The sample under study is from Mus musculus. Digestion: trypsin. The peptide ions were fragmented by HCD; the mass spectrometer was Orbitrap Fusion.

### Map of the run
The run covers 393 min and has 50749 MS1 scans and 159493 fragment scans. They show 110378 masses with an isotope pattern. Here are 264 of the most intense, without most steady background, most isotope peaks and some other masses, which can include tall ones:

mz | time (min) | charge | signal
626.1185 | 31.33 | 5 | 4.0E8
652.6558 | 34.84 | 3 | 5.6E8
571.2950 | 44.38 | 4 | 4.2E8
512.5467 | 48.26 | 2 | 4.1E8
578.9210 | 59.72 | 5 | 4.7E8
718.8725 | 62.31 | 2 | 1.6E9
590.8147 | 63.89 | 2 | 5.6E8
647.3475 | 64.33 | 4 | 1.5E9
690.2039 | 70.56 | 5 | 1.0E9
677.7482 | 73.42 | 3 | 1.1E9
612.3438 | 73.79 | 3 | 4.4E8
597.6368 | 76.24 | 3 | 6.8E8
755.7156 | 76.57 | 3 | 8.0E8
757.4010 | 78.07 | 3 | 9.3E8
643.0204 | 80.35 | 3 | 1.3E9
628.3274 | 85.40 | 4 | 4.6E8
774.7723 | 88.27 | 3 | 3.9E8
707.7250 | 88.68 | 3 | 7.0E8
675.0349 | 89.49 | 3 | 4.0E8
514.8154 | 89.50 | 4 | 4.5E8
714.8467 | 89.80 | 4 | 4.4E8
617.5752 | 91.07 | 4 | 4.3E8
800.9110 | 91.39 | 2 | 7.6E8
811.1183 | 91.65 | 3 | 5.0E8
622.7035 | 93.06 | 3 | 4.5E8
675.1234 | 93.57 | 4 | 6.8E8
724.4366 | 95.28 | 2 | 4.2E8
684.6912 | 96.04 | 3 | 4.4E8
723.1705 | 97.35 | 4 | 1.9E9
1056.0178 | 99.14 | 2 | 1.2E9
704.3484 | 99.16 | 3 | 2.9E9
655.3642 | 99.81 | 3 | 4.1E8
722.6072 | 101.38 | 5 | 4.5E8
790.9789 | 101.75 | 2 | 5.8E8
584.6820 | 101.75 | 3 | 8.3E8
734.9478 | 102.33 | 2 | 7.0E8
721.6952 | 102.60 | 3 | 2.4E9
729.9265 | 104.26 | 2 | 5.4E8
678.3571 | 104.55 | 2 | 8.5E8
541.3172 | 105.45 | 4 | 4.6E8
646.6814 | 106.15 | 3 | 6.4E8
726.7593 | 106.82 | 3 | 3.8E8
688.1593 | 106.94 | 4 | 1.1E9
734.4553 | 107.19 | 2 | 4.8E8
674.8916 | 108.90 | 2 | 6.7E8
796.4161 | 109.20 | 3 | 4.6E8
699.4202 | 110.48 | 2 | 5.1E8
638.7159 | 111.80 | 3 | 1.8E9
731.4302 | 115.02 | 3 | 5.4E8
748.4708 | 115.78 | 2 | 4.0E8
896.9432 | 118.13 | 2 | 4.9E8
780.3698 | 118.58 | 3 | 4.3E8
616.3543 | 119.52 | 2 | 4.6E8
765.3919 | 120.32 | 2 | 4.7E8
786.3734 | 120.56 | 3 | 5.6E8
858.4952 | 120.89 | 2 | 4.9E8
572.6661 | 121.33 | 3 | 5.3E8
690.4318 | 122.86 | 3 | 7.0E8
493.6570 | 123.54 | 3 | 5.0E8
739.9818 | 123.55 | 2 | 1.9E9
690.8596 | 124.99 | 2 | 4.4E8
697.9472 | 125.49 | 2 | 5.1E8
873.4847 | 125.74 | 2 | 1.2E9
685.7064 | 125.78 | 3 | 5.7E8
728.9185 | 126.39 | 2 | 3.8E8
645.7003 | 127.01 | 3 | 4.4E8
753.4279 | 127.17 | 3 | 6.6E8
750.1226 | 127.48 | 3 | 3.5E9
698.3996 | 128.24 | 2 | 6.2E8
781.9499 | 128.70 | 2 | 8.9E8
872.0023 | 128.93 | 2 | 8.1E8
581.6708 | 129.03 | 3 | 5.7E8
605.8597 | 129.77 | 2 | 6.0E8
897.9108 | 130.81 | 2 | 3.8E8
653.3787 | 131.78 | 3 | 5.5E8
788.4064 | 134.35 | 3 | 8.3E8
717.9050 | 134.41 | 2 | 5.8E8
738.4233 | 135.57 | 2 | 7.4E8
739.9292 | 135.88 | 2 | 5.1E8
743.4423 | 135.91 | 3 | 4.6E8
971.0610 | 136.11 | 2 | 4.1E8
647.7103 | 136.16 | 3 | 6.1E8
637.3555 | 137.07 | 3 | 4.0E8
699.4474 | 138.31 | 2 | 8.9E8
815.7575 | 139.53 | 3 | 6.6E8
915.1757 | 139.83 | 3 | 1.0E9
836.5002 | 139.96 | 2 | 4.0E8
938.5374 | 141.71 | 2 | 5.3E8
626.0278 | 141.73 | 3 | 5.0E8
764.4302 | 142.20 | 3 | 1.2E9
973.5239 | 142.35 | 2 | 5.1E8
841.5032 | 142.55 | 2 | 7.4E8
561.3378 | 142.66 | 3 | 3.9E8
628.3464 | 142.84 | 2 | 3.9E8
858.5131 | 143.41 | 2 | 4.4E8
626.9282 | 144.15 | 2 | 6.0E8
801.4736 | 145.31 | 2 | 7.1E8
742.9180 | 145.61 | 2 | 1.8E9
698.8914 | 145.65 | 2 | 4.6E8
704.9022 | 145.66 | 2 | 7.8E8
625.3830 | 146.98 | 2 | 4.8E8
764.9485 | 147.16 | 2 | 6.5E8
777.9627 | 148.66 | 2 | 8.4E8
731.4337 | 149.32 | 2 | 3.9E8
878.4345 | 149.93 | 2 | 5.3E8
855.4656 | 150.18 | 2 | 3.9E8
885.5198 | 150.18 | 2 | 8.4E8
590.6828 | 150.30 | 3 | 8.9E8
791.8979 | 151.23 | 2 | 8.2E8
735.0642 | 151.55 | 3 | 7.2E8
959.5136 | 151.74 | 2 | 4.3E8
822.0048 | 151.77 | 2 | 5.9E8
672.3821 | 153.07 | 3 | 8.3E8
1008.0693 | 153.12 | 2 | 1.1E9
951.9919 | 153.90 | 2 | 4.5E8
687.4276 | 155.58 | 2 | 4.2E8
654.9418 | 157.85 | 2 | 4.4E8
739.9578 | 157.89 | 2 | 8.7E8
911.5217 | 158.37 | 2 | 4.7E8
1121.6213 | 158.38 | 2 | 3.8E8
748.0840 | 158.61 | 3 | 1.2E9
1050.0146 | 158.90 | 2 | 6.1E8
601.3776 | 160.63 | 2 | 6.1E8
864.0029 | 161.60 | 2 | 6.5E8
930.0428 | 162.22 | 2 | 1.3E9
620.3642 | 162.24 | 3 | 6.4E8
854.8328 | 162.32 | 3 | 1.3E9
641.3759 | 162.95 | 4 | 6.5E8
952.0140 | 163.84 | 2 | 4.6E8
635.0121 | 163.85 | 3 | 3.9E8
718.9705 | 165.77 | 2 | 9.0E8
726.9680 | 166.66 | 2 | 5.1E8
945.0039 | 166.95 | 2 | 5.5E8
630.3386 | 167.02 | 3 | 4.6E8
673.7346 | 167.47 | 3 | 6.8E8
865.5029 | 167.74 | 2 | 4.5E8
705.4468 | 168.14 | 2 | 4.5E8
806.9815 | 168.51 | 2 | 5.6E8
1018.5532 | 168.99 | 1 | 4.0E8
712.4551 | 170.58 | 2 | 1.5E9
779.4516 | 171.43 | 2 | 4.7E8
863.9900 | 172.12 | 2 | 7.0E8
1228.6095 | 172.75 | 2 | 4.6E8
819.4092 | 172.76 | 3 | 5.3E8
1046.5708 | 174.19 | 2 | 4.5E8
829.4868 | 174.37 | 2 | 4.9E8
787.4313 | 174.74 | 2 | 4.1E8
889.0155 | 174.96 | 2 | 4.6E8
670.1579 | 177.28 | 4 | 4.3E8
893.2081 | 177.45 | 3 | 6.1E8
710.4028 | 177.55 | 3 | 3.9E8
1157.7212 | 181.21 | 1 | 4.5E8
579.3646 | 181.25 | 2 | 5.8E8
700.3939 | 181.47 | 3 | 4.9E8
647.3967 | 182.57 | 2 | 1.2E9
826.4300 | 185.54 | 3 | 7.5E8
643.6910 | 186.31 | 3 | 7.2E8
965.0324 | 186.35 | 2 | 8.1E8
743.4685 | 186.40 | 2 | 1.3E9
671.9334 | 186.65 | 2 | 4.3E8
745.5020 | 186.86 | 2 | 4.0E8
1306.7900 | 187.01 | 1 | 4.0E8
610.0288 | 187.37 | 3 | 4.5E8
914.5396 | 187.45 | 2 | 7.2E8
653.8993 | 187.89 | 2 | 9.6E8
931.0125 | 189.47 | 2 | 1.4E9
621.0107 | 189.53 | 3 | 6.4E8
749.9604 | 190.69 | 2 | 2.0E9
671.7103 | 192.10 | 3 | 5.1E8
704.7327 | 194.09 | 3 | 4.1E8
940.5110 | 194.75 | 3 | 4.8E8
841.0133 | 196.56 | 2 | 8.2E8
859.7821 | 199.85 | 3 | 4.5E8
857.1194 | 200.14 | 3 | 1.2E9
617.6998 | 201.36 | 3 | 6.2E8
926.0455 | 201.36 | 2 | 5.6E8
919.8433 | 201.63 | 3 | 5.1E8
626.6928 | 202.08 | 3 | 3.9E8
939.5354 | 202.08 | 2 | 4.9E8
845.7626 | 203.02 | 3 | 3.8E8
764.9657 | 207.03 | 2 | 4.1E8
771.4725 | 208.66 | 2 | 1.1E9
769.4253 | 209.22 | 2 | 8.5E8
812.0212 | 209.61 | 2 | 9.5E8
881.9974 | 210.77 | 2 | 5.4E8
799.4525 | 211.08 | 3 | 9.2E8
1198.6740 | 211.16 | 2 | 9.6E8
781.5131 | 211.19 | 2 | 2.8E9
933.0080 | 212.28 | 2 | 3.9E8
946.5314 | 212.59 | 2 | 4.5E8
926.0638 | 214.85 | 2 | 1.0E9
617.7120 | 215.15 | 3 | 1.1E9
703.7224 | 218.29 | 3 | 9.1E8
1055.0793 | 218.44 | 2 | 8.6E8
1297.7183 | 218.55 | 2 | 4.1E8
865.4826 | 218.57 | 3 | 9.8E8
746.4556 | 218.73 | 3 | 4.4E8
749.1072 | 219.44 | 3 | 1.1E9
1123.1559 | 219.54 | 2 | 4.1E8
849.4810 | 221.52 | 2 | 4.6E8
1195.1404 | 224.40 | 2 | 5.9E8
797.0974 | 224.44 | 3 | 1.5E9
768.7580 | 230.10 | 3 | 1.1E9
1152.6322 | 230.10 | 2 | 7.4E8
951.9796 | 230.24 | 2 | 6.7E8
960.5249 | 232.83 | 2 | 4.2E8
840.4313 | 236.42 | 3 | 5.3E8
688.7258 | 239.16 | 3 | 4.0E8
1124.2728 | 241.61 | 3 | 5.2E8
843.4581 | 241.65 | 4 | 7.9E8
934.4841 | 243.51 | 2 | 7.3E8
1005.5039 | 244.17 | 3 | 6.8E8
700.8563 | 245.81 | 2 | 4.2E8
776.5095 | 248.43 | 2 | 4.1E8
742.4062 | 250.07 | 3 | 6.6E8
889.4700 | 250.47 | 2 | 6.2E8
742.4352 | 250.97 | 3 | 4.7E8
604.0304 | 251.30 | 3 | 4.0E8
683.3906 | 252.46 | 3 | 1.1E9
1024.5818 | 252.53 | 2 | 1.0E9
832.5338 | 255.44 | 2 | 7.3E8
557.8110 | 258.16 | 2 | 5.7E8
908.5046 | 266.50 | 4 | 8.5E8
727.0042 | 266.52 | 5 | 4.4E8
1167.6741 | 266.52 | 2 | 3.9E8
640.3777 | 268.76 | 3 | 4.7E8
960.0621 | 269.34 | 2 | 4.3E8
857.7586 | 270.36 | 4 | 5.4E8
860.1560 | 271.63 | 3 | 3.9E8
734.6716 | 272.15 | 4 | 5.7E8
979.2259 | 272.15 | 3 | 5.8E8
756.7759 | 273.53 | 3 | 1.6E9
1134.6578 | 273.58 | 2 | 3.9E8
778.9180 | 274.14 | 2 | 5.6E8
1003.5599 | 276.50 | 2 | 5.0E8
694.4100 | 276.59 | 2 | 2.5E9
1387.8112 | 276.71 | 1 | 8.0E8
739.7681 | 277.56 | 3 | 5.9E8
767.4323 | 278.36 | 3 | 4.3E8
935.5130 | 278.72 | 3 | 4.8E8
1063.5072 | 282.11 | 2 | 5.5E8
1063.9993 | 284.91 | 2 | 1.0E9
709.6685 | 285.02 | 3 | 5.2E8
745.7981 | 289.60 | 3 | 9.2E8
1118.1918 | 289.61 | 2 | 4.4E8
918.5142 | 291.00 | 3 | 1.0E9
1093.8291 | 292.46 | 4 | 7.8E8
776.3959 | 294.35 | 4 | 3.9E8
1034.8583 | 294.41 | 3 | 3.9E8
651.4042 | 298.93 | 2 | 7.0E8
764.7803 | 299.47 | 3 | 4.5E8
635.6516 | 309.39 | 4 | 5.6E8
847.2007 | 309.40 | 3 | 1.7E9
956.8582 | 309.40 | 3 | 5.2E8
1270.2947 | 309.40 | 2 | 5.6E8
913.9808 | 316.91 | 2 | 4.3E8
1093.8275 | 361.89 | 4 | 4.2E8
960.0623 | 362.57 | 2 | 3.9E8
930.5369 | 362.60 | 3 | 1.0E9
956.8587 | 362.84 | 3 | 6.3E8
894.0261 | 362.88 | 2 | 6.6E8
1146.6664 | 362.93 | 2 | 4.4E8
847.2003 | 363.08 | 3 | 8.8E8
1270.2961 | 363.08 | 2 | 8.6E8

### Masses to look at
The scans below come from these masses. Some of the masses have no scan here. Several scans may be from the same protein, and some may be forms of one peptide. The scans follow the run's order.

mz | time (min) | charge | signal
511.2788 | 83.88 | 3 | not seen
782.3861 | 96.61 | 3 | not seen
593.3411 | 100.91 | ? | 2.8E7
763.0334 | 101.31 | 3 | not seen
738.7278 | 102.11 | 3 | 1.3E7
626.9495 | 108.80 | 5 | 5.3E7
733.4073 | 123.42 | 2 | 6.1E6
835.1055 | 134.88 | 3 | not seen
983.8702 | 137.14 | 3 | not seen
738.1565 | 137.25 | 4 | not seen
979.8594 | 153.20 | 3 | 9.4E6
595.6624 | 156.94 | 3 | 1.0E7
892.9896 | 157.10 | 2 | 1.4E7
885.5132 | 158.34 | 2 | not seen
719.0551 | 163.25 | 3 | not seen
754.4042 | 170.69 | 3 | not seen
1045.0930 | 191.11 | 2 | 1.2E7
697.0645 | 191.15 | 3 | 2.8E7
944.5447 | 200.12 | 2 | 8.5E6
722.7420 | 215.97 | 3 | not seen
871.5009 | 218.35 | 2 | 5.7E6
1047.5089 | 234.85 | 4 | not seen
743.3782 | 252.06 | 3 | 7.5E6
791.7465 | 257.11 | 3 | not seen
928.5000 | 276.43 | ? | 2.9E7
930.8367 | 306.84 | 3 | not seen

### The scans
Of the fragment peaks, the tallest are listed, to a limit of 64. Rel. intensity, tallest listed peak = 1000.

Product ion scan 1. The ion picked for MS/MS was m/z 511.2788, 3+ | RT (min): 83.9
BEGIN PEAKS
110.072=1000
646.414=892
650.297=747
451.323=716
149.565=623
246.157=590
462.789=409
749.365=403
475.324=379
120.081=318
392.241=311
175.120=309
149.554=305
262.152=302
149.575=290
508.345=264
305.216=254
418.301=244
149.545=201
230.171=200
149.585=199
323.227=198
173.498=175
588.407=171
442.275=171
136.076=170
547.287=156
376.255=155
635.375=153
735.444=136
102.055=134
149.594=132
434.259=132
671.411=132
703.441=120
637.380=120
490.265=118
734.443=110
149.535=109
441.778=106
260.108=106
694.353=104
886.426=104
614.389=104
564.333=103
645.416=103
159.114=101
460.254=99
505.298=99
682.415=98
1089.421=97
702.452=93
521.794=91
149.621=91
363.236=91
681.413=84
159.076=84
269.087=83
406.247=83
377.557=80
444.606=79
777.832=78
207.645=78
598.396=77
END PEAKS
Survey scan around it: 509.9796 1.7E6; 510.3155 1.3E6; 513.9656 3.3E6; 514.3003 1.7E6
Ion assignments: 175.120 is y1 +R | 262.152 is y2 +S | 490.265 is y4 +VE | 650.297 is y5 +C(cam) | 749.365 is y6 +V | 886.426 is y7 +H | 418.301 is b1 +(tmtpro)-L | 646.414 is b3 +LD | 392.241 is b4^2+ +H | 441.778 is b5^2+ +V | 521.794 is b6^2+ +C(cam) | 102.055 is E immonium | 110.072 is H immonium | 305.216 is intact tag
What it could be:
1. (tmtpro)-LLDHVC(cam)VESR, probability 99%
Likely also present: (tmtpro)-GTTAVLTEK(tmtpro) (3+, m/z 509.98): 451.323 is y1 | 564.333 is b3 | 635.375 is b4 | 681.413 is y3 | 734.443 is b5

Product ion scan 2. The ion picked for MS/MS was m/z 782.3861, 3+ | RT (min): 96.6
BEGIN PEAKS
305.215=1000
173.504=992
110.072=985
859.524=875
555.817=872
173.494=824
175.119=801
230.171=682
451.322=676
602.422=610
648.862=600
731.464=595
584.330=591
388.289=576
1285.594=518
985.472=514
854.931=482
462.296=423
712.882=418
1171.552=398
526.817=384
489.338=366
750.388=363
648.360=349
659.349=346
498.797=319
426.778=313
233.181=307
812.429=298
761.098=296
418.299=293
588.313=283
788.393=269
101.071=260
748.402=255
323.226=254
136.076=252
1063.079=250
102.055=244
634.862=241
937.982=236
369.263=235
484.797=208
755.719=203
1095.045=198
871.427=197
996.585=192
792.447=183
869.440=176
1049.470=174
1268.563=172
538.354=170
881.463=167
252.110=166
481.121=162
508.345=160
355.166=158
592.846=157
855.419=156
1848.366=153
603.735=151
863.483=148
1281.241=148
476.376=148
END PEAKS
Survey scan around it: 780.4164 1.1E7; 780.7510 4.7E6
Ion assignments: 175.119 is y1 +R | 588.313 is y5 | 659.349 is y6 +A | 788.393 is y7 +E | 1049.470 is y9 +NM(ox) | 418.299 is b1 +(tmtpro)-L | 489.338 is b2 +A | 602.422 is b3 +L | 731.464 is b4 +E | 859.524 is b5 +Q | 996.585 is b6 +H | 498.797 is b6^2+ | 555.817 is b7^2+ +N | 648.862 is b8^2+ +W | 871.427 is y8-CH4SO | 985.472 is y9-CH4SO | 1171.552 is y10-CH4SO | 1285.594 is y11-CH4SO | 101.071 is Q immonium | 102.055 is E immonium | 110.072 is H immonium | 305.215 is intact tag
What it could be:
1. (tmtpro)-LALEQHNWNM(ox)EAAVQDR, probability 90%

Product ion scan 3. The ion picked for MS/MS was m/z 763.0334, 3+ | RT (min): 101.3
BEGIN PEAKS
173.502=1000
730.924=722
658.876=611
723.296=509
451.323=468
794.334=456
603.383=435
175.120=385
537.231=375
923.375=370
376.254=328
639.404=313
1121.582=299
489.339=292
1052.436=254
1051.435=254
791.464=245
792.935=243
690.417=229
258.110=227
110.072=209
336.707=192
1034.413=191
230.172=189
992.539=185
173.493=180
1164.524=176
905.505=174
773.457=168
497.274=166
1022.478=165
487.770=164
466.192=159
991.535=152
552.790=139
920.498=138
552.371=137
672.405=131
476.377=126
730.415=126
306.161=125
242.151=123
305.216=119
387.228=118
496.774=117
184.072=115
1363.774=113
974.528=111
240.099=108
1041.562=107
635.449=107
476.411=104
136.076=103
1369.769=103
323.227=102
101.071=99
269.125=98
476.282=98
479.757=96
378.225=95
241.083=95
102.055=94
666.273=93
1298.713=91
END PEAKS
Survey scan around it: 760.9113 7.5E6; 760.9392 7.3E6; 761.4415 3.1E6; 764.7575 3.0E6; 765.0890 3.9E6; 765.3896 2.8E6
Ion assignments: 175.120 is y1 +R | 306.161 is y2 +M | 466.192 is y3 +C(cam) | 537.231 is y4 +A | 666.273 is y5 +E | 723.296 is y6 +G | 794.334 is y7 +A | 923.375 is y8 +E | 1051.435 is y9 +Q | 1164.524 is y10 +L | 376.254 is b1 +(tmtpro)-A | 489.339 is b2 +L | 603.383 is b3 +N | 690.417 is b4 +S | 791.464 is b5 +T | 905.505 is b6 +N | 992.539 is b7 +S | 1121.582 is b8 +E | 1034.413 is y9-NH3 | 672.405 is b4-H2O | 773.457 is b5-H2O | 974.528 is b7-H2O | 240.099 is int. QE-H2O | 242.151 is int. LQ | 258.110 is int. QE | 101.071 is Q immonium | 102.055 is E immonium | 305.216 is intact tag | 1052.436 is y9 13C
What it could be:
1. (tmtpro)-ALNSTNSELQEAGEAC(cam)MR selected as M+2, probability 99%

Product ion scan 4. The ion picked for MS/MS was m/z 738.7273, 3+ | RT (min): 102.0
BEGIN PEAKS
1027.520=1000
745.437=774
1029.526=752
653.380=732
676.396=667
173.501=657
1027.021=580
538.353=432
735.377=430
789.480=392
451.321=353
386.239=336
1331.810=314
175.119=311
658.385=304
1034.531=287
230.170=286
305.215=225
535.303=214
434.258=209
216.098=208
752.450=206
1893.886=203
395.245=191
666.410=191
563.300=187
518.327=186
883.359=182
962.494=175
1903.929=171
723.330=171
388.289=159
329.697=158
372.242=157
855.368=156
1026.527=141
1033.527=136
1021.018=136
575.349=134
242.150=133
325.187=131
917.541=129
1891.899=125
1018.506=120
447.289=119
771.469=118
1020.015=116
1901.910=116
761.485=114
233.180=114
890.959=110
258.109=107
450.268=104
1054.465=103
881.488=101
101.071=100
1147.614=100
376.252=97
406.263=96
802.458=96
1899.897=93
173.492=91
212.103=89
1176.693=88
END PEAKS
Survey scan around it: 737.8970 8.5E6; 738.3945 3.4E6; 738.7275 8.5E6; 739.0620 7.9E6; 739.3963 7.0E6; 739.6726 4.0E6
Ion assignments: 175.119 is y1 +R | 535.303 is y4 +NVF | 745.437 is y6 +PL | 1331.810 is y9 +PGK(tmtpro) | 666.410 is y9^2+ | 890.959 is y12^2+ +EC(cam)C(cam) | 434.258 is b1 +(tmtpro)-E | 563.300 is b2 +E | 723.330 is b3 +C(cam) | 883.359 is b4 +C(cam) | 735.377 is b7^2+ +PGK(tmtpro) | 406.263 is a1 | 855.368 is a4 | 325.187 is int. PLN | 305.215 is intact tag
What it could be:
1. (tmtpro)-EEC(cam)C(cam)PGK(tmtpro)PLNVFR, probability 99%

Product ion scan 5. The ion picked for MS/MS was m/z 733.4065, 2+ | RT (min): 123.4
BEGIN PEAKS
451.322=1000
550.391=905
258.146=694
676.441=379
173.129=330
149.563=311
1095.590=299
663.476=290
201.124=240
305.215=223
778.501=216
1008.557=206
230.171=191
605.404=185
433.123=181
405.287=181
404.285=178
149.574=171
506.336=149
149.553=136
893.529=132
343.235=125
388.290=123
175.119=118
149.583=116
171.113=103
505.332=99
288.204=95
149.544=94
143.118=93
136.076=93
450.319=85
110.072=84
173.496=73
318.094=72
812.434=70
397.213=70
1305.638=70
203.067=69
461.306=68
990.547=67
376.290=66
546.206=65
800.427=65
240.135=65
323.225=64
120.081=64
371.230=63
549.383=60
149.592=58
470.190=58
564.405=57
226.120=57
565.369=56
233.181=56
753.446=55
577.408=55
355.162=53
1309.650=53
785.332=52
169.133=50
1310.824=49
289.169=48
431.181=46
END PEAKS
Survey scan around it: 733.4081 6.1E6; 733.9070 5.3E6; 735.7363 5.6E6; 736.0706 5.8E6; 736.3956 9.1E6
Ion assignments: 451.322 is y1 +K(tmtpro) | 550.391 is y2 +V | 663.476 is y3 +I | 778.501 is y4 +D | 893.529 is y5 +D | 1008.557 is y6 +D | 1095.590 is y7 +S | 201.124 is b2 +SL | 258.146 is b3 +G | 371.230 is b4 +L | 990.547 is y6-H2O | 240.135 is b3-H2O | 785.332 is b8-H2O | 173.129 is a2 | 343.235 is a4 | 143.118 is int. LG-CO | 171.113 is int. LG | 203.067 is int. SD | 318.094 is int. SDD | 431.181 is int. LSDD | 433.123 is int. SDDD | 305.215 is intact tag
What it could be:
1. SLGLSDDDIVK(tmtpro), probability 99%

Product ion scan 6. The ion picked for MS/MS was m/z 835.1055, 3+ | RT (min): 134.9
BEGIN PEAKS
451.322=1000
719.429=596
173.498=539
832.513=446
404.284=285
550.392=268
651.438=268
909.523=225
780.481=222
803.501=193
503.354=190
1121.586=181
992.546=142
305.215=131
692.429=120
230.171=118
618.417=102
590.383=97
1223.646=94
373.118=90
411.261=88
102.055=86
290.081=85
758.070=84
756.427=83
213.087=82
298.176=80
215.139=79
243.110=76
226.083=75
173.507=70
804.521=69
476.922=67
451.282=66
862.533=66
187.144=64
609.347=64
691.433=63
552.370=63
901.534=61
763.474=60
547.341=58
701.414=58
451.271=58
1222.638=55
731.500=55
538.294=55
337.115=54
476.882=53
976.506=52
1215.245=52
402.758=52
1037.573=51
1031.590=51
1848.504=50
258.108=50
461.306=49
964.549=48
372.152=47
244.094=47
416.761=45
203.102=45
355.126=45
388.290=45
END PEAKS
Ion assignments: nothing assigned
What it could be: no confident match

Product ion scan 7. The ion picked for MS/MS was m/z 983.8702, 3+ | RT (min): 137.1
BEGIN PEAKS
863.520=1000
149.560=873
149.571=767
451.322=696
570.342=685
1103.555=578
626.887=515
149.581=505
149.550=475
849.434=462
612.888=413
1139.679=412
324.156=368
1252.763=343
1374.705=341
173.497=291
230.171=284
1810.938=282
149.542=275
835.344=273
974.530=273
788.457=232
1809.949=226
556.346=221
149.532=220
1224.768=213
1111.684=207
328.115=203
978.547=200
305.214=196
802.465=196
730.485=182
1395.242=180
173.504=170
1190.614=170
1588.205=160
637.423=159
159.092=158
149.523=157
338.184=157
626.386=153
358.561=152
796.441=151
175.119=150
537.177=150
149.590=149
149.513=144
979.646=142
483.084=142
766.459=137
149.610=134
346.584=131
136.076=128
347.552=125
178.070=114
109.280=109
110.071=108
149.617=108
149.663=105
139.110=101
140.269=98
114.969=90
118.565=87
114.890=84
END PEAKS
Ion assignments: 451.322 is y1 +K(tmtpro) | 637.423 is y3 +SV | 766.459 is y4 +E | 863.520 is y5 +P | 978.547 is y6 +D | 1374.705 is y10 | 849.434 is y13^2+ +PPE | 1810.938 is y14 +L | 979.646 is b3 +(tmtpro)-K(tmtpro)LE | 1139.679 is b4 +C(cam) | 570.342 is b4^2+ | 1252.763 is b5 +L | 626.887 is b5^2+ | 788.457 is b8^2+ +PPE | 1111.684 is a4 | 1224.768 is a5 | 324.156 is int. PPE | 328.115 is int. PDD | 305.214 is intact tag
What it could be:
1. (tmtpro)-K(tmtpro)LEC(cam)LPPEPSPDDPESVK(tmtpro), probability 99%

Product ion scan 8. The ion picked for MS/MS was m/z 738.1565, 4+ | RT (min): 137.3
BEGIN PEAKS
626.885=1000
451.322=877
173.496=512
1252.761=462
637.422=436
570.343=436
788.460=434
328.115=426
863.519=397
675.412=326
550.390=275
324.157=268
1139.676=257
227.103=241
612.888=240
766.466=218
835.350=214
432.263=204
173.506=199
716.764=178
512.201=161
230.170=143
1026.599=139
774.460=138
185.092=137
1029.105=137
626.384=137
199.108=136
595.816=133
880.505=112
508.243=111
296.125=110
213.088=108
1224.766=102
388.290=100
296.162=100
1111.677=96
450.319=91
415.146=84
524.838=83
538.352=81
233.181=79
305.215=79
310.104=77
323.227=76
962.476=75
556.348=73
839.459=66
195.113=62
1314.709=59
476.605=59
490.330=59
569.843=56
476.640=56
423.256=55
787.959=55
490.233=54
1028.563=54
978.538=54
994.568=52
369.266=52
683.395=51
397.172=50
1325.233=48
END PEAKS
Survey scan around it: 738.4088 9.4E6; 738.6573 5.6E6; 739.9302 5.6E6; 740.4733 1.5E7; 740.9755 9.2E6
The same neutral mass as scan 7, at another charge and at about the same time. Recurring here: scan 7's b5, b5^2+, b8^2+, y1, y3, y4, y5 and y6.
Ion assignments: 451.322 is y1 +K(tmtpro) | 550.390 is y2 +V | 637.422 is y3 +S | 766.466 is y4 +E | 863.519 is y5 +P | 432.263 is y5^2+ | 978.538 is y6 +D | 595.816 is y8^2+ +PD | 369.266 is b1^2+ +(tmtpro)-K(tmtpro) | 490.330 is b3^2+ +LE | 1139.676 is b4 +C(cam) | 570.343 is b4^2+ | 1252.761 is b5 +L | 626.885 is b5^2+ | 675.412 is b6^2+ +P | 788.460 is b8^2+ +PE | 880.505 is b10^2+ +PS | 423.256 is y5-H2O^2+ | 1111.677 is a4 | 1224.766 is a5 | 185.092 is int. PS | 195.113 is int. PP | 199.108 is int. PE-CO | 213.088 is int. PD | 227.103 is int. PE | 324.157 is int. PPE | 328.115 is int. PDD | 397.172 is int. PSPD | 415.146 is int. SPDD | 508.243 is int. PPEPS | 512.201 is int. PSPDD | 305.215 is intact tag
What it could be:
1. (tmtpro)-K(tmtpro)LEC(cam)LPPEPSPDDPESVK(tmtpro), probability 99%

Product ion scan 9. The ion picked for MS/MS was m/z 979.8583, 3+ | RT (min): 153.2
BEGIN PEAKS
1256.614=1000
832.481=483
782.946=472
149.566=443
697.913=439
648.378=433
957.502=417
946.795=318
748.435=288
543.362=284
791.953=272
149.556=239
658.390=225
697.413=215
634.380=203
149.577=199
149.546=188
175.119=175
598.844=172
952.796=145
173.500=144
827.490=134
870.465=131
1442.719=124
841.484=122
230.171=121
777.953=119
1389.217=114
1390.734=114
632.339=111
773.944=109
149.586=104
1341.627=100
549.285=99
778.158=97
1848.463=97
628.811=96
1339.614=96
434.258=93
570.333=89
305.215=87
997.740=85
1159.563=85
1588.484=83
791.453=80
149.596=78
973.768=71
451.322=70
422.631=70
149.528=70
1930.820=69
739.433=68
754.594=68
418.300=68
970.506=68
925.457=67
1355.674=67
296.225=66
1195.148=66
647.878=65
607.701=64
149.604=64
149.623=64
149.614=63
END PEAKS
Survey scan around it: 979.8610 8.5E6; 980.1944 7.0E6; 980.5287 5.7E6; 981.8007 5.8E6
Ion assignments: 175.119 is y1 +R | 543.362 is y5 | 658.390 is y6 +D | 870.465 is y8 +PD | 957.502 is y9 +S | 1159.563 is y11 +SD | 1256.614 is y12 +P | 628.811 is y12^2+ | 1355.674 is y13 +V | 1442.719 is y14 +S | 1195.148 is y21^2+ | 434.258 is b1 +(tmtpro)-E | 549.285 is b2 +D | 570.333 is b5^2+ +K(tmtpro)GT | 598.844 is b6^2+ +G | 648.378 is b7^2+ +V | 697.913 is b8^2+ +V | 748.435 is b9^2+ +T | 791.953 is b10^2+ +S | 841.484 is b11^2+ +V | 739.433 is b9-H2O^2+ | 782.946 is b10-H2O^2+ | 832.481 is b11-H2O^2+ | 305.215 is intact tag
What it could be:
1. (tmtpro)-EDK(tmtpro)GTGVVTSVPSDSPDDLAALR, probability 99%

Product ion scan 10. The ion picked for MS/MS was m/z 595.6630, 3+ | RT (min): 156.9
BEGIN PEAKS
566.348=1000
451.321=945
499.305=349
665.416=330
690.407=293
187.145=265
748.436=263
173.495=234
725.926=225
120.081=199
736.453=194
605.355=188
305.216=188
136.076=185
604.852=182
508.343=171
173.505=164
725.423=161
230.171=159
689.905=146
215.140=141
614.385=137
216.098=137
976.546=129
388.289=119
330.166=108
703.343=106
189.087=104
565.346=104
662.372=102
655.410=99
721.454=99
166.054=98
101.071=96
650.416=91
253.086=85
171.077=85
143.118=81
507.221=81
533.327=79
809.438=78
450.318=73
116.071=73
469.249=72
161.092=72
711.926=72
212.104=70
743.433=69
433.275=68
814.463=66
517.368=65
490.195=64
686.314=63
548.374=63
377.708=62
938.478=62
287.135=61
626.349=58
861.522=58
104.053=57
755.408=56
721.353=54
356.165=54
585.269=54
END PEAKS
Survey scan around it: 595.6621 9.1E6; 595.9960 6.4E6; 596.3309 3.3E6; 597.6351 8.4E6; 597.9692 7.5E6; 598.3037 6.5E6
Ion assignments: 451.321 is y1 +K(tmtpro) | 566.348 is y2 +D | 665.416 is y3 +V | 736.453 is y4 +A | 189.087 is b2 +ST | 507.221 is b5 +GNF | 721.353 is b7 +LT | 171.077 is b2-H2O | 490.195 is b5-NH3 | 703.343 is b7-H2O | 161.092 is a2 | 287.135 is int. SQA | 101.071 is Q immonium | 120.081 is F immonium | 305.216 is intact tag
What it could be:
1. STGNFLTLSQAVDK(tmtpro), probability 99%

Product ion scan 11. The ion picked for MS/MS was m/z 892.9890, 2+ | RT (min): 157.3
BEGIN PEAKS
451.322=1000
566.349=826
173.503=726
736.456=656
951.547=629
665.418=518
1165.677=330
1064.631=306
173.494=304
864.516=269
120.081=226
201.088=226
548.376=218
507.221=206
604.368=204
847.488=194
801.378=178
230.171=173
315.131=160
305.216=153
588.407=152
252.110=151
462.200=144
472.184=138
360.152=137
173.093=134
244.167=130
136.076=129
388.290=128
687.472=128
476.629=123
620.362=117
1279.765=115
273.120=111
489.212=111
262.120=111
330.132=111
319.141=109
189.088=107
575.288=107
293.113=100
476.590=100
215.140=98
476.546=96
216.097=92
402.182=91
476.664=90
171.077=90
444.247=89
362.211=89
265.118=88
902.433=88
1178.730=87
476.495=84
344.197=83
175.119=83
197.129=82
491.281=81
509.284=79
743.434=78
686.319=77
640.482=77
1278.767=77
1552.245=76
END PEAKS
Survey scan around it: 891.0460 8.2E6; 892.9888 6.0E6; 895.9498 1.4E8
The same neutral mass as scan 10, in a different charge state and at about the same time. Shared peaks include scan 10's b2, b5, y1, y2, y3 and y4.
Ion assignments: 451.322 is y1 +K(tmtpro) | 566.349 is y2 +D | 665.418 is y3 +V | 736.456 is y4 +A | 864.516 is y5 +Q | 951.547 is y6 +S | 1064.631 is y7 +L | 1165.677 is y8 +T | 1278.767 is y9 +L | 189.088 is b2 +ST | 360.152 is b4 +GN | 507.221 is b5 +F | 847.488 is y5-NH3 | 171.077 is b2-H2O | 489.212 is b5-H2O | 197.129 is int. LT-H2O | 215.140 is int. LT | 216.097 is int. SQ | 262.120 is int. NF | 273.120 is int. TGN | 319.141 is int. GNF | 344.197 is int. FLT-H2O | 362.211 is int. FLT | 120.081 is F immonium | 305.216 is intact tag | 1279.765 is y9 13C
What it could be:
1. STGNFLTLSQAVDK(tmtpro), probability 99%

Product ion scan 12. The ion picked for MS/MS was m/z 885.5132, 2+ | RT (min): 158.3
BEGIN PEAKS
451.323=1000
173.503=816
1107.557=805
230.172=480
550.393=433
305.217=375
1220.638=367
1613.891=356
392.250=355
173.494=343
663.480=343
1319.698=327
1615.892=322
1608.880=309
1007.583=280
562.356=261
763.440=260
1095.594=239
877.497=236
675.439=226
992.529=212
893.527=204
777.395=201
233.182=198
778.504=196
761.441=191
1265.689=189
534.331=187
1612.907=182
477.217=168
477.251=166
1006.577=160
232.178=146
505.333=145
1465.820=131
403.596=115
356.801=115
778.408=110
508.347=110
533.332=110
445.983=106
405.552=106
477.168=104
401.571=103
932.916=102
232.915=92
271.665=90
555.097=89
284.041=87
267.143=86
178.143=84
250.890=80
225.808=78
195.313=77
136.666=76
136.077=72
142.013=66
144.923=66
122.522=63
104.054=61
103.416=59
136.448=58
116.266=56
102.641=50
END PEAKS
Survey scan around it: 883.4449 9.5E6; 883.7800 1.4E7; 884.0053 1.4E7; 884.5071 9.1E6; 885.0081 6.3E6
Against scan 5, the neutral mass is about 304.21 Da heavier. The peaks in common include that scan's y1, y2, y3, y4, y5 and y7. Moved by the same mass: scan 5's b2 to 505.333, b3 to 562.356, b4 to 675.439.
Ion assignments: 451.323 is y1 +K(tmtpro) | 550.393 is y2 +V | 663.480 is y3 +I | 778.504 is y4 +D | 893.527 is y5 +D | 1095.594 is y7 +SD | 1265.689 is y9 +GL | 392.250 is b1 +(tmtpro)-S | 505.333 is b2 +L | 562.356 is b3 +G | 675.439 is b4 +L | 877.497 is b6 +SD | 992.529 is b7 +D | 1107.557 is b8 +D | 1220.638 is b9 +I | 1319.698 is b10 +V | 305.217 is intact tag
What it could be:
1. (tmtpro)-SLGLSDDDIVK(tmtpro), probability 99%

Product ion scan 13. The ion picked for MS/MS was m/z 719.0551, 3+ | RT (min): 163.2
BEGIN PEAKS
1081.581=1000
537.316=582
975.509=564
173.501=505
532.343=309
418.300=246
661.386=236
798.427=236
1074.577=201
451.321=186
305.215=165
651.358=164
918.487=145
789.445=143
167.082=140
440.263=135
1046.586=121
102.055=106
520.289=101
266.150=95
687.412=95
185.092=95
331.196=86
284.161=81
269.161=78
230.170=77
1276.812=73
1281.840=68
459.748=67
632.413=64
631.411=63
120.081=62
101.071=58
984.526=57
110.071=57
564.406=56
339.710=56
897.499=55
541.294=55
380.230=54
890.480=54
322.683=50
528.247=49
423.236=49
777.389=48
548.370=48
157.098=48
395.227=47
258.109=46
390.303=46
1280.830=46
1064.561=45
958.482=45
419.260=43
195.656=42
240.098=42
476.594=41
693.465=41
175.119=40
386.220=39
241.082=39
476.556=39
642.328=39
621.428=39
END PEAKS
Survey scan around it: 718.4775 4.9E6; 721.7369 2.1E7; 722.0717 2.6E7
Ion assignments: 175.119 is y1 +R | 440.263 is y4 +PPA | 537.316 is y5 +P | 269.161 is y5^2+ | 651.358 is y6 +N | 798.427 is y7 +F | 897.499 is y8 +V | 984.526 is y9 +S | 1081.581 is y10 +P | 541.294 is y10^2+ | 418.300 is b1 +(tmtpro)-L | 532.343 is b2 +N | 661.386 is b3 +E | 789.445 is b4 +Q | 918.487 is b5 +E | 975.509 is b6 +G | 1074.577 is b7 +V | 423.236 is y4-NH3 | 520.289 is y5-NH3 | 1064.561 is y10-NH3 | 958.482 is b6-NH3 | 390.303 is a1 | 1046.586 is a7 | 157.098 is int. GV | 167.082 is int. PS-H2O | 185.092 is int. PS | 240.098 is int. EQ-H2O | 258.109 is int. EQ | 266.150 is int. PPA | 284.161 is int. VPS | 642.328 is int. PSVFNP | 101.071 is Q immonium | 102.055 is E immonium | 120.081 is F immonium | 305.215 is intact tag
What it could be:
1. (tmtpro)-LNEQEGVPSVFNPPPAR, probability 99%

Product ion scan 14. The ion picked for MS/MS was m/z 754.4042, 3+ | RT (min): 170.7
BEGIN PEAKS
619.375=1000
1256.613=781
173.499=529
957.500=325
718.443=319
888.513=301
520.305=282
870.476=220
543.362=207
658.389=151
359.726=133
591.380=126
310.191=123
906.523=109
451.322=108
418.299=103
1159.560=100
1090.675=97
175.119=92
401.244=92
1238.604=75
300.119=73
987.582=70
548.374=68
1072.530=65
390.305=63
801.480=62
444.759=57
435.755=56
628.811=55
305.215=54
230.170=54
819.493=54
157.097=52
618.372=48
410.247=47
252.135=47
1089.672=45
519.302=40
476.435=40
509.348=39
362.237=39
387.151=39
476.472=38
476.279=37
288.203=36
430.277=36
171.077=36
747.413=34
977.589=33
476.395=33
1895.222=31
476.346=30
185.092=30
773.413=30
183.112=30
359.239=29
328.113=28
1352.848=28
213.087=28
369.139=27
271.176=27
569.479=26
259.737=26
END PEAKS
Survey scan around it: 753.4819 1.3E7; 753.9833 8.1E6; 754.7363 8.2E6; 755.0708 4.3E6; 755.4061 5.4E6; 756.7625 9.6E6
Relative to scan 9, the neutral mass is about 676.36 Da lighter. The peaks in common include scan 9's y1, y5, y6, y8, y9, y11, y12 and y12^2+.
Ion assignments: 175.119 is y1 +R | 288.203 is y2 +L | 359.239 is y3 +A | 430.277 is y4 +A | 543.362 is y5 +L | 658.389 is y6 +D | 773.413 is y7 +D | 870.476 is y8 +P | 957.500 is y9 +S | 1072.530 is y10 +D | 1159.560 is y11 +S | 1256.613 is y12 +P | 628.811 is y12^2+ | 362.237 is b1 +(tmtpro)-G | 520.305 is b3 +TG | 619.375 is b4 +V | 718.443 is b5 +V | 819.493 is b6 +T | 906.523 is b7 +S | 271.176 is y2-NH3 | 1238.604 is y12-H2O | 801.480 is b6-H2O | 888.513 is b7-H2O | 987.582 is b8-H2O | 591.380 is a4 | 157.097 is int. GV | 185.092 is int. PS | 213.087 is int. PD | 300.119 is int. PSD | 328.113 is int. PDD | 387.151 is int. PSDS | 305.215 is intact tag
What it could be:
1. (tmtpro)-GTGVVTSVPSDSPDDLAALR, probability 99%

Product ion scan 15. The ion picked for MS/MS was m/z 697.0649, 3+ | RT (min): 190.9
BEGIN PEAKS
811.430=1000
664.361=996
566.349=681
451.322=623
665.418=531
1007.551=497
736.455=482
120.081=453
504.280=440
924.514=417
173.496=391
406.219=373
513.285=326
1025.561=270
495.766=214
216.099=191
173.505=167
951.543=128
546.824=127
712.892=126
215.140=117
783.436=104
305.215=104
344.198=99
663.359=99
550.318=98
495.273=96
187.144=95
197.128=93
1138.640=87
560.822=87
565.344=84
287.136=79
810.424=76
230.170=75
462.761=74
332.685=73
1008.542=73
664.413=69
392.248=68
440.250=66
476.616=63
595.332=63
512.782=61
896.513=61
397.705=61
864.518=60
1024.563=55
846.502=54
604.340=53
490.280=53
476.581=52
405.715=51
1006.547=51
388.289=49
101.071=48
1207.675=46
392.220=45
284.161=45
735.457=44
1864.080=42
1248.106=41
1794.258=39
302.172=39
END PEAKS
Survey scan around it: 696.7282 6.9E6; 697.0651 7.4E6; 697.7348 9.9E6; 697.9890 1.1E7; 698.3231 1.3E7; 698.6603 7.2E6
Relative to scan 10, this peptide measures about 304.21 Da heavier. Shared peaks include that scan's y1, y2, y3 and y4. Shifted by that mass: scan 10's b5 to 811.430, b7 to 1025.561.
Ion assignments: 451.322 is y1 +K(tmtpro) | 566.349 is y2 +D | 665.418 is y3 +V | 736.455 is y4 +A | 864.518 is y5 +Q | 951.543 is y6 +S | 392.248 is b1 +(tmtpro)-S | 550.318 is b3 +TG | 664.361 is b4 +N | 811.430 is b5 +F | 924.514 is b6 +L | 1025.561 is b7 +T | 1138.640 is b8 +L | 846.502 is y5-H2O | 1007.551 is b7-H2O | 1008.542 is b7-NH3 | 1207.675 is b9-H2O | 783.436 is a5 | 896.513 is a6 | 187.144 is int. LT-CO | 197.128 is int. LT-H2O | 215.140 is int. LT | 216.099 is int. SQ | 284.161 is int. TLS-H2O | 287.136 is int. SQA | 302.172 is int. TLS | 101.071 is Q immonium | 120.081 is F immonium | 305.215 is intact tag
What it could be:
1. (tmtpro)-STGNFLTLSQAVDK(tmtpro), probability 99%

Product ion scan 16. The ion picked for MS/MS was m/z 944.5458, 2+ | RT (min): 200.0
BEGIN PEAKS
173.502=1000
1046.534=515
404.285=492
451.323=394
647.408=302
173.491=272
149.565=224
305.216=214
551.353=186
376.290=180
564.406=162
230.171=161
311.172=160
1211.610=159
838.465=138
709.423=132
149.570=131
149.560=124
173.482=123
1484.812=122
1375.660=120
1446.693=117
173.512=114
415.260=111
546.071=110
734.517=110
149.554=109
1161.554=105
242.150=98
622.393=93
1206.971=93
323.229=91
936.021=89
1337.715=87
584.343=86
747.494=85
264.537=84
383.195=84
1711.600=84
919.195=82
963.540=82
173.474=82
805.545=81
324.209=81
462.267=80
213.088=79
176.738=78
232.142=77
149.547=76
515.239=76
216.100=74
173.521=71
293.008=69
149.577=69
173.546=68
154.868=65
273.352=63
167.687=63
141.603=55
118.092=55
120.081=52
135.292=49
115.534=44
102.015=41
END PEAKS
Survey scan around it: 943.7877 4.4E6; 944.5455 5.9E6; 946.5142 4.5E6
Ion assignments: 451.323 is y1 +K(tmtpro) | 564.406 is y2 +I | 734.517 is y4 +GI | 805.545 is y5 +A | 1484.812 is y11 | 404.285 is b1 +(tmtpro)-V | 551.353 is b2 +F | 622.393 is b3 +A | 709.423 is b4 +S | 838.465 is b5 +E | 1211.610 is b9 | 376.290 is a1 | 242.150 is int. AGI | 120.081 is F immonium | 305.216 is intact tag
What it could be:
1. (tmtpro)-VFASEMNAGIIK(tmtpro), probability 99%

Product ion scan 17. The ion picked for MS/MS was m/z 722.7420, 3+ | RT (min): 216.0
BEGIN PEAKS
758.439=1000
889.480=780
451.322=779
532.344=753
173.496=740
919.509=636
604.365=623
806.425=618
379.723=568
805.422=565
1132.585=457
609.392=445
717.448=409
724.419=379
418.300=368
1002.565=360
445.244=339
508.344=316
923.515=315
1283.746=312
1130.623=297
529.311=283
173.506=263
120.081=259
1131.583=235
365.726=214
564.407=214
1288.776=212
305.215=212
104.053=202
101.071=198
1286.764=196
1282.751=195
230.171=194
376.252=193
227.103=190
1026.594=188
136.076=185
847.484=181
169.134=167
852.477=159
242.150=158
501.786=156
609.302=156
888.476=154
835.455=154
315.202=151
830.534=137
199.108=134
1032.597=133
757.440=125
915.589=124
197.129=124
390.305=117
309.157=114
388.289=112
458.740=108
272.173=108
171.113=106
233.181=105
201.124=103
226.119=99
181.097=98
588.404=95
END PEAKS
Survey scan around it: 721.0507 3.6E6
Ion assignments: 451.322 is y1 +K(tmtpro) | 508.344 is y2 +G | 609.392 is y3 +T | 724.419 is y4 +D | 852.477 is y5 +Q | 923.515 is y6 +A | 418.300 is b1 +(tmtpro)-L | 532.344 is b2 +N | 758.439 is b4 +PE | 889.480 is b5 +M | 1002.565 is b6 +L | 1130.623 is b7 +Q | 835.455 is y5-NH3 | 390.305 is a1 | 101.071 is Q immonium | 104.053 is M immonium | 305.215 is intact tag
What it could be:
1. (tmtpro)-LNPEMLQIAQDTGK(tmtpro), probability 99%

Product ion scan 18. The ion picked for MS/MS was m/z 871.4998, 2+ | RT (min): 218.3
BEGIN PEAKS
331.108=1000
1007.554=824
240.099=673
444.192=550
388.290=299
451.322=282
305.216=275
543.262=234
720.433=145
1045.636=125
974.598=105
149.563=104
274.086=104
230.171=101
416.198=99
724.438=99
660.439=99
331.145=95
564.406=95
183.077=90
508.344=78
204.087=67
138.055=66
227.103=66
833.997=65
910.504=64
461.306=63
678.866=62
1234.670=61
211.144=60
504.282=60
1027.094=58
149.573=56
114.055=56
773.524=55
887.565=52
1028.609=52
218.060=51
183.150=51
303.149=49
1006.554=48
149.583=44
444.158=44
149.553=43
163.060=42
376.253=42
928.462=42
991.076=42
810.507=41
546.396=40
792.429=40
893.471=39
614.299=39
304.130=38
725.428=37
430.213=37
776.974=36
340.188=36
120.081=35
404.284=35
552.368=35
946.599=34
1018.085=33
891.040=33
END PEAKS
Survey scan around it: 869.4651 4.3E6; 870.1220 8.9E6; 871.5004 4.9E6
Ion assignments: 451.322 is y1 +K(tmtpro) | 508.344 is y2 +G | 376.253 is b1 +(tmtpro)-A | 792.429 is b4 +TWE | 893.471 is b5 +T | 1006.554 is b6 +I | 1234.670 is b8 +LD | 305.216 is intact tag
What it could be:
1. (tmtpro)-ATWETILDGK(tmtpro), probability 90%

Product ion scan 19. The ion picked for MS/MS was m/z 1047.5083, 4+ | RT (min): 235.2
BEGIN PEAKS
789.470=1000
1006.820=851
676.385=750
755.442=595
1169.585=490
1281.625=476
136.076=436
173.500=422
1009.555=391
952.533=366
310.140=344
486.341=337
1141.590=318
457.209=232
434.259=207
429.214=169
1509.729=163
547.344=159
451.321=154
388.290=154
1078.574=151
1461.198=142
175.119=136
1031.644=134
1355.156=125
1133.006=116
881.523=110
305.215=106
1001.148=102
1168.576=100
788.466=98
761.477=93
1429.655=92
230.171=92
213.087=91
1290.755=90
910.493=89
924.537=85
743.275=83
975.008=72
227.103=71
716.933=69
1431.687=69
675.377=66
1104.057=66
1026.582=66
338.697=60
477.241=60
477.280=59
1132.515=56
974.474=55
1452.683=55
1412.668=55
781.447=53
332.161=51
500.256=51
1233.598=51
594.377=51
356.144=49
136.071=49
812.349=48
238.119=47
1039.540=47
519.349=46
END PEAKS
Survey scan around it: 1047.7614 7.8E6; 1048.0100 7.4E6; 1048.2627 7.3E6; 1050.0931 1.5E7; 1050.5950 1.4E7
Ion assignments: 175.119 is y1 +R | 486.341 is y4 +IVV | 755.442 is y7 +PGD | 594.377 is y8^2+ +K(tmtpro) | 716.933 is y11^2+ +SSA | 781.447 is y12^2+ +E | 910.493 is y14^2+ +EE | 975.008 is y15^2+ +E | 1039.540 is y16^2+ +E | 1104.057 is y17^2+ +E | 1168.576 is y18^2+ +E | 1281.625 is y20^2+ +PE | 1355.156 is y21^2+ +F | 1412.668 is y22^2+ +D | 1461.198 is y23^2+ +P | 974.474 is y23^3+ | 1509.729 is y24^2+ +P | 1006.820 is y24^3+ | 434.259 is b1 +(tmtpro)-E | 547.344 is b2 +I | 676.385 is b3 +E | 789.470 is b4 +L | 952.533 is b5 +Y | 1009.555 is b6 +G | 1169.585 is b7 +C(cam) | 1452.683 is y23-NH3^2+ | 519.349 is a2 | 761.477 is a4 | 924.537 is a5 | 1141.590 is a7 | 213.087 is int. PD | 227.103 is int. PE | 310.140 is int. PPD | 356.144 is int. PEE | 457.209 is int. PPDF | 743.275 is int. PEEEEE | 136.076 is Y immonium | 305.215 is intact tag
What it could be:
1. (tmtpro)-EIELYGC(cam)PPDFPEEEEEEEESSAK(tmtpro)PGDIVVR, probability 99%

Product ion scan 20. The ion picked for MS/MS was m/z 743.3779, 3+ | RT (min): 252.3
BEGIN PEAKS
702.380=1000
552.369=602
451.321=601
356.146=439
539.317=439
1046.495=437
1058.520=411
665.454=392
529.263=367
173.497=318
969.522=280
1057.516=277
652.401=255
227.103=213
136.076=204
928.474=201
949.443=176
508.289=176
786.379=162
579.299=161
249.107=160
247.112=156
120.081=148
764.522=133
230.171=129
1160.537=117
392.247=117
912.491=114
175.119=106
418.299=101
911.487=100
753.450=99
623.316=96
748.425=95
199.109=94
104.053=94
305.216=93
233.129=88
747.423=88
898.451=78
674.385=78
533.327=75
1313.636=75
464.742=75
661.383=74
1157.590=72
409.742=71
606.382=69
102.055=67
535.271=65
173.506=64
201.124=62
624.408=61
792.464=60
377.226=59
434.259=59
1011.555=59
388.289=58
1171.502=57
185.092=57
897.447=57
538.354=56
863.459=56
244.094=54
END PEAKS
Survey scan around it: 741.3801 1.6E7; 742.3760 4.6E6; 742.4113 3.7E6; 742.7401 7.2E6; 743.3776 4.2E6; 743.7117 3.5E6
Ion assignments: 175.119 is y1 +R | 508.289 is y4 +SFV | 623.316 is y5 +D | 786.379 is y6 +Y | 949.443 is y7 +Y | 1046.495 is y8 +P | 1160.537 is y9 +N | 392.247 is b1 +(tmtpro)-S | 539.317 is b2 +F | 652.401 is b3 +I | 753.450 is b4 +T | 969.522 is b6 +TD | 624.408 is a3 | 120.081 is F immonium | 136.076 is Y immonium | 305.216 is intact tag
What it could be:
1. (tmtpro)-SFITTDVNPYYDSFVR, probability 99%

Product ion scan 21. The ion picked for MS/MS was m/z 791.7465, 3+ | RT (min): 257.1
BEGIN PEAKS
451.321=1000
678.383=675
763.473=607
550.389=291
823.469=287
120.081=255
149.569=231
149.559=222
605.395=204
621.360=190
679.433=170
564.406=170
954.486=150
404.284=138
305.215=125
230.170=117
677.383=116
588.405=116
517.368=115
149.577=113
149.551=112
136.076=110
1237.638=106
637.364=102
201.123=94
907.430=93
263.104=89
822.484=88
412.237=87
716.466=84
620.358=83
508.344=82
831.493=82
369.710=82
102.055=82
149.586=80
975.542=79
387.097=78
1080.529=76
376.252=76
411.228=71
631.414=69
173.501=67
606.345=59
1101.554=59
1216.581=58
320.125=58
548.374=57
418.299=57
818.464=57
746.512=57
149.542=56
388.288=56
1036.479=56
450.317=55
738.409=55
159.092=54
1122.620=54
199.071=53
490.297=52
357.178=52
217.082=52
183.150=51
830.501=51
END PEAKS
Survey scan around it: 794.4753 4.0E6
Ion assignments: 451.321 is y1 +K(tmtpro) | 823.469 is y5 | 412.237 is y5^2+ | 490.297 is b2 +(tmtpro)-GQ | 637.364 is b3 +F | 738.409 is b4 +T | 954.486 is b6 +TD | 1101.554 is b7 +F | 1216.581 is b8 +D | 120.081 is F immonium | 305.215 is intact tag
What it could be:
1. (tmtpro)-GQFTTDFDFSVPGSMK(tmtpro) selected as M+1, probability 99%

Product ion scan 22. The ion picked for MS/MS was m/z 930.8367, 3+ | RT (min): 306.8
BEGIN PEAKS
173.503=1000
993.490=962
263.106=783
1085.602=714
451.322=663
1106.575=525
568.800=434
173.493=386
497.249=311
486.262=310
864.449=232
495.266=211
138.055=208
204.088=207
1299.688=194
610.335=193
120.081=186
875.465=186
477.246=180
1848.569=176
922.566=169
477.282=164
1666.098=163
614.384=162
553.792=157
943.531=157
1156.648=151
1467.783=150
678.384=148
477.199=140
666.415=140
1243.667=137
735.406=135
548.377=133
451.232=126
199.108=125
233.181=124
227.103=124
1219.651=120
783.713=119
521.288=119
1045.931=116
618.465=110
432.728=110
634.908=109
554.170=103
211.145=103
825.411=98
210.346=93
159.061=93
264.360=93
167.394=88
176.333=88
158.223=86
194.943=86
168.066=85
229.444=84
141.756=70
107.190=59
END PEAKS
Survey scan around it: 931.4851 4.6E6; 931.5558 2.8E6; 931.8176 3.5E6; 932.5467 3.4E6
Ion assignments: 451.322 is y1 +K(tmtpro) | 614.384 is y2 +Y | 875.465 is y4 +TC(cam) | 1085.602 is y6 +PL | 1156.648 is y7 +A | 1243.667 is y8 +S | 678.384 is b3 +(tmtpro)-ELM | 735.406 is b4 +G | 864.449 is b5 +E | 993.490 is b6 +E | 1106.575 is b7 +I | 1219.651 is b8 +L | 486.262 is y5-NH3^2+
What it could be:
1. (tmtpro)-ELMGEEILGASLSAPLTC(cam)YK(tmtpro), probability 99%

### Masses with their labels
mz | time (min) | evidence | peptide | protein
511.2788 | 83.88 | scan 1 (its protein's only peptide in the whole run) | (tmtpro)-LLDHVC(cam)VESR | Ghdc (rests on one peptide)
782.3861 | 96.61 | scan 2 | (tmtpro)-LALEQHNWNM(ox)EAAVQDR | Faf2
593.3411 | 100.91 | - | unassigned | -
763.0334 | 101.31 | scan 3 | (tmtpro)-ALNSTNSELQEAGEAC(cam)MR selected as M+2 | Trrap
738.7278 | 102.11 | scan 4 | (tmtpro)-EEC(cam)C(cam)PGK(tmtpro)PLNVFR | Lars1
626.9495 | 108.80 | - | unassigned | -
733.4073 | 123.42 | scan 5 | SLGLSDDDIVK(tmtpro) | Lars1
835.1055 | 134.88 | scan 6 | unassigned | -
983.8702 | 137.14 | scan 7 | (tmtpro)-K(tmtpro)LEC(cam)LPPEPSPDDPESVK(tmtpro) | Faf2
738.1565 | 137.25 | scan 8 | (tmtpro)-K(tmtpro)LEC(cam)LPPEPSPDDPESVK(tmtpro) | Faf2
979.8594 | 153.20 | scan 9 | (tmtpro)-EDK(tmtpro)GTGVVTSVPSDSPDDLAALR | Lars1
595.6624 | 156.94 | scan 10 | STGNFLTLSQAVDK(tmtpro) | Lars1
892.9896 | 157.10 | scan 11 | STGNFLTLSQAVDK(tmtpro) | Lars1
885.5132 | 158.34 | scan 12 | (tmtpro)-SLGLSDDDIVK(tmtpro) | Lars1
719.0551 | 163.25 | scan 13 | (tmtpro)-LNEQEGVPSVFNPPPAR | Faf2
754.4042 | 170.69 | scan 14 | (tmtpro)-GTGVVTSVPSDSPDDLAALR | Lars1
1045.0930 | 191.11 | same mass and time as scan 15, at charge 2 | (tmtpro)-STGNFLTLSQAVDK(tmtpro) | Lars1
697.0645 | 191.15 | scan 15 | (tmtpro)-STGNFLTLSQAVDK(tmtpro) | Lars1
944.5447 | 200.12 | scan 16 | (tmtpro)-VFASEMNAGIIK(tmtpro) | Lars1
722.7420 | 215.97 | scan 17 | (tmtpro)-LNPEMLQIAQDTGK(tmtpro) | Trrap
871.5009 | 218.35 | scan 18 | (tmtpro)-ATWETILDGK(tmtpro) | Suz12
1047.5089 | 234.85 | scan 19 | (tmtpro)-EIELYGC(cam)PPDFPEEEEEEEESSAK(tmtpro)PGDIVVR | Lars1
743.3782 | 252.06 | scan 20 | (tmtpro)-SFITTDVNPYYDSFVR | Lars1
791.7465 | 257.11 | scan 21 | (tmtpro)-GQFTTDFDFSVPGSMK(tmtpro) selected as M+1 | Trrap
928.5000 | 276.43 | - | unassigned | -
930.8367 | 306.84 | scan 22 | (tmtpro)-ELMGEEILGASLSAPLTC(cam)YK(tmtpro) | Lars1

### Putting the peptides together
- Scans 2, 7, 8 and 13: 3 peptides of FAS-associated factor 2 (Faf2, Q3TDN2). These scans cover residues 34-67 and 346-363 of its 445 residues.
- Scans 3, 17 and 21: 3 peptides of Transformation/transcription domain-associated protein (Trrap, Q80YV3). These scans cover residues 111-128, 2124-2139 and 2397-2410 of its 2565 residues.
- Scans 4, 5, 9, 10, 11, 12, 14, 15, 16, 19, 20 and 22: 9 peptides of Leucine--tRNA ligase, cytoplasmic (Lars1, Q8BMJ2). These scans cover residues 109-139, 165-175, 206-221, 353-372, 384-406, 722-735, 798-809 and 1052-1064 of its 1178 residues.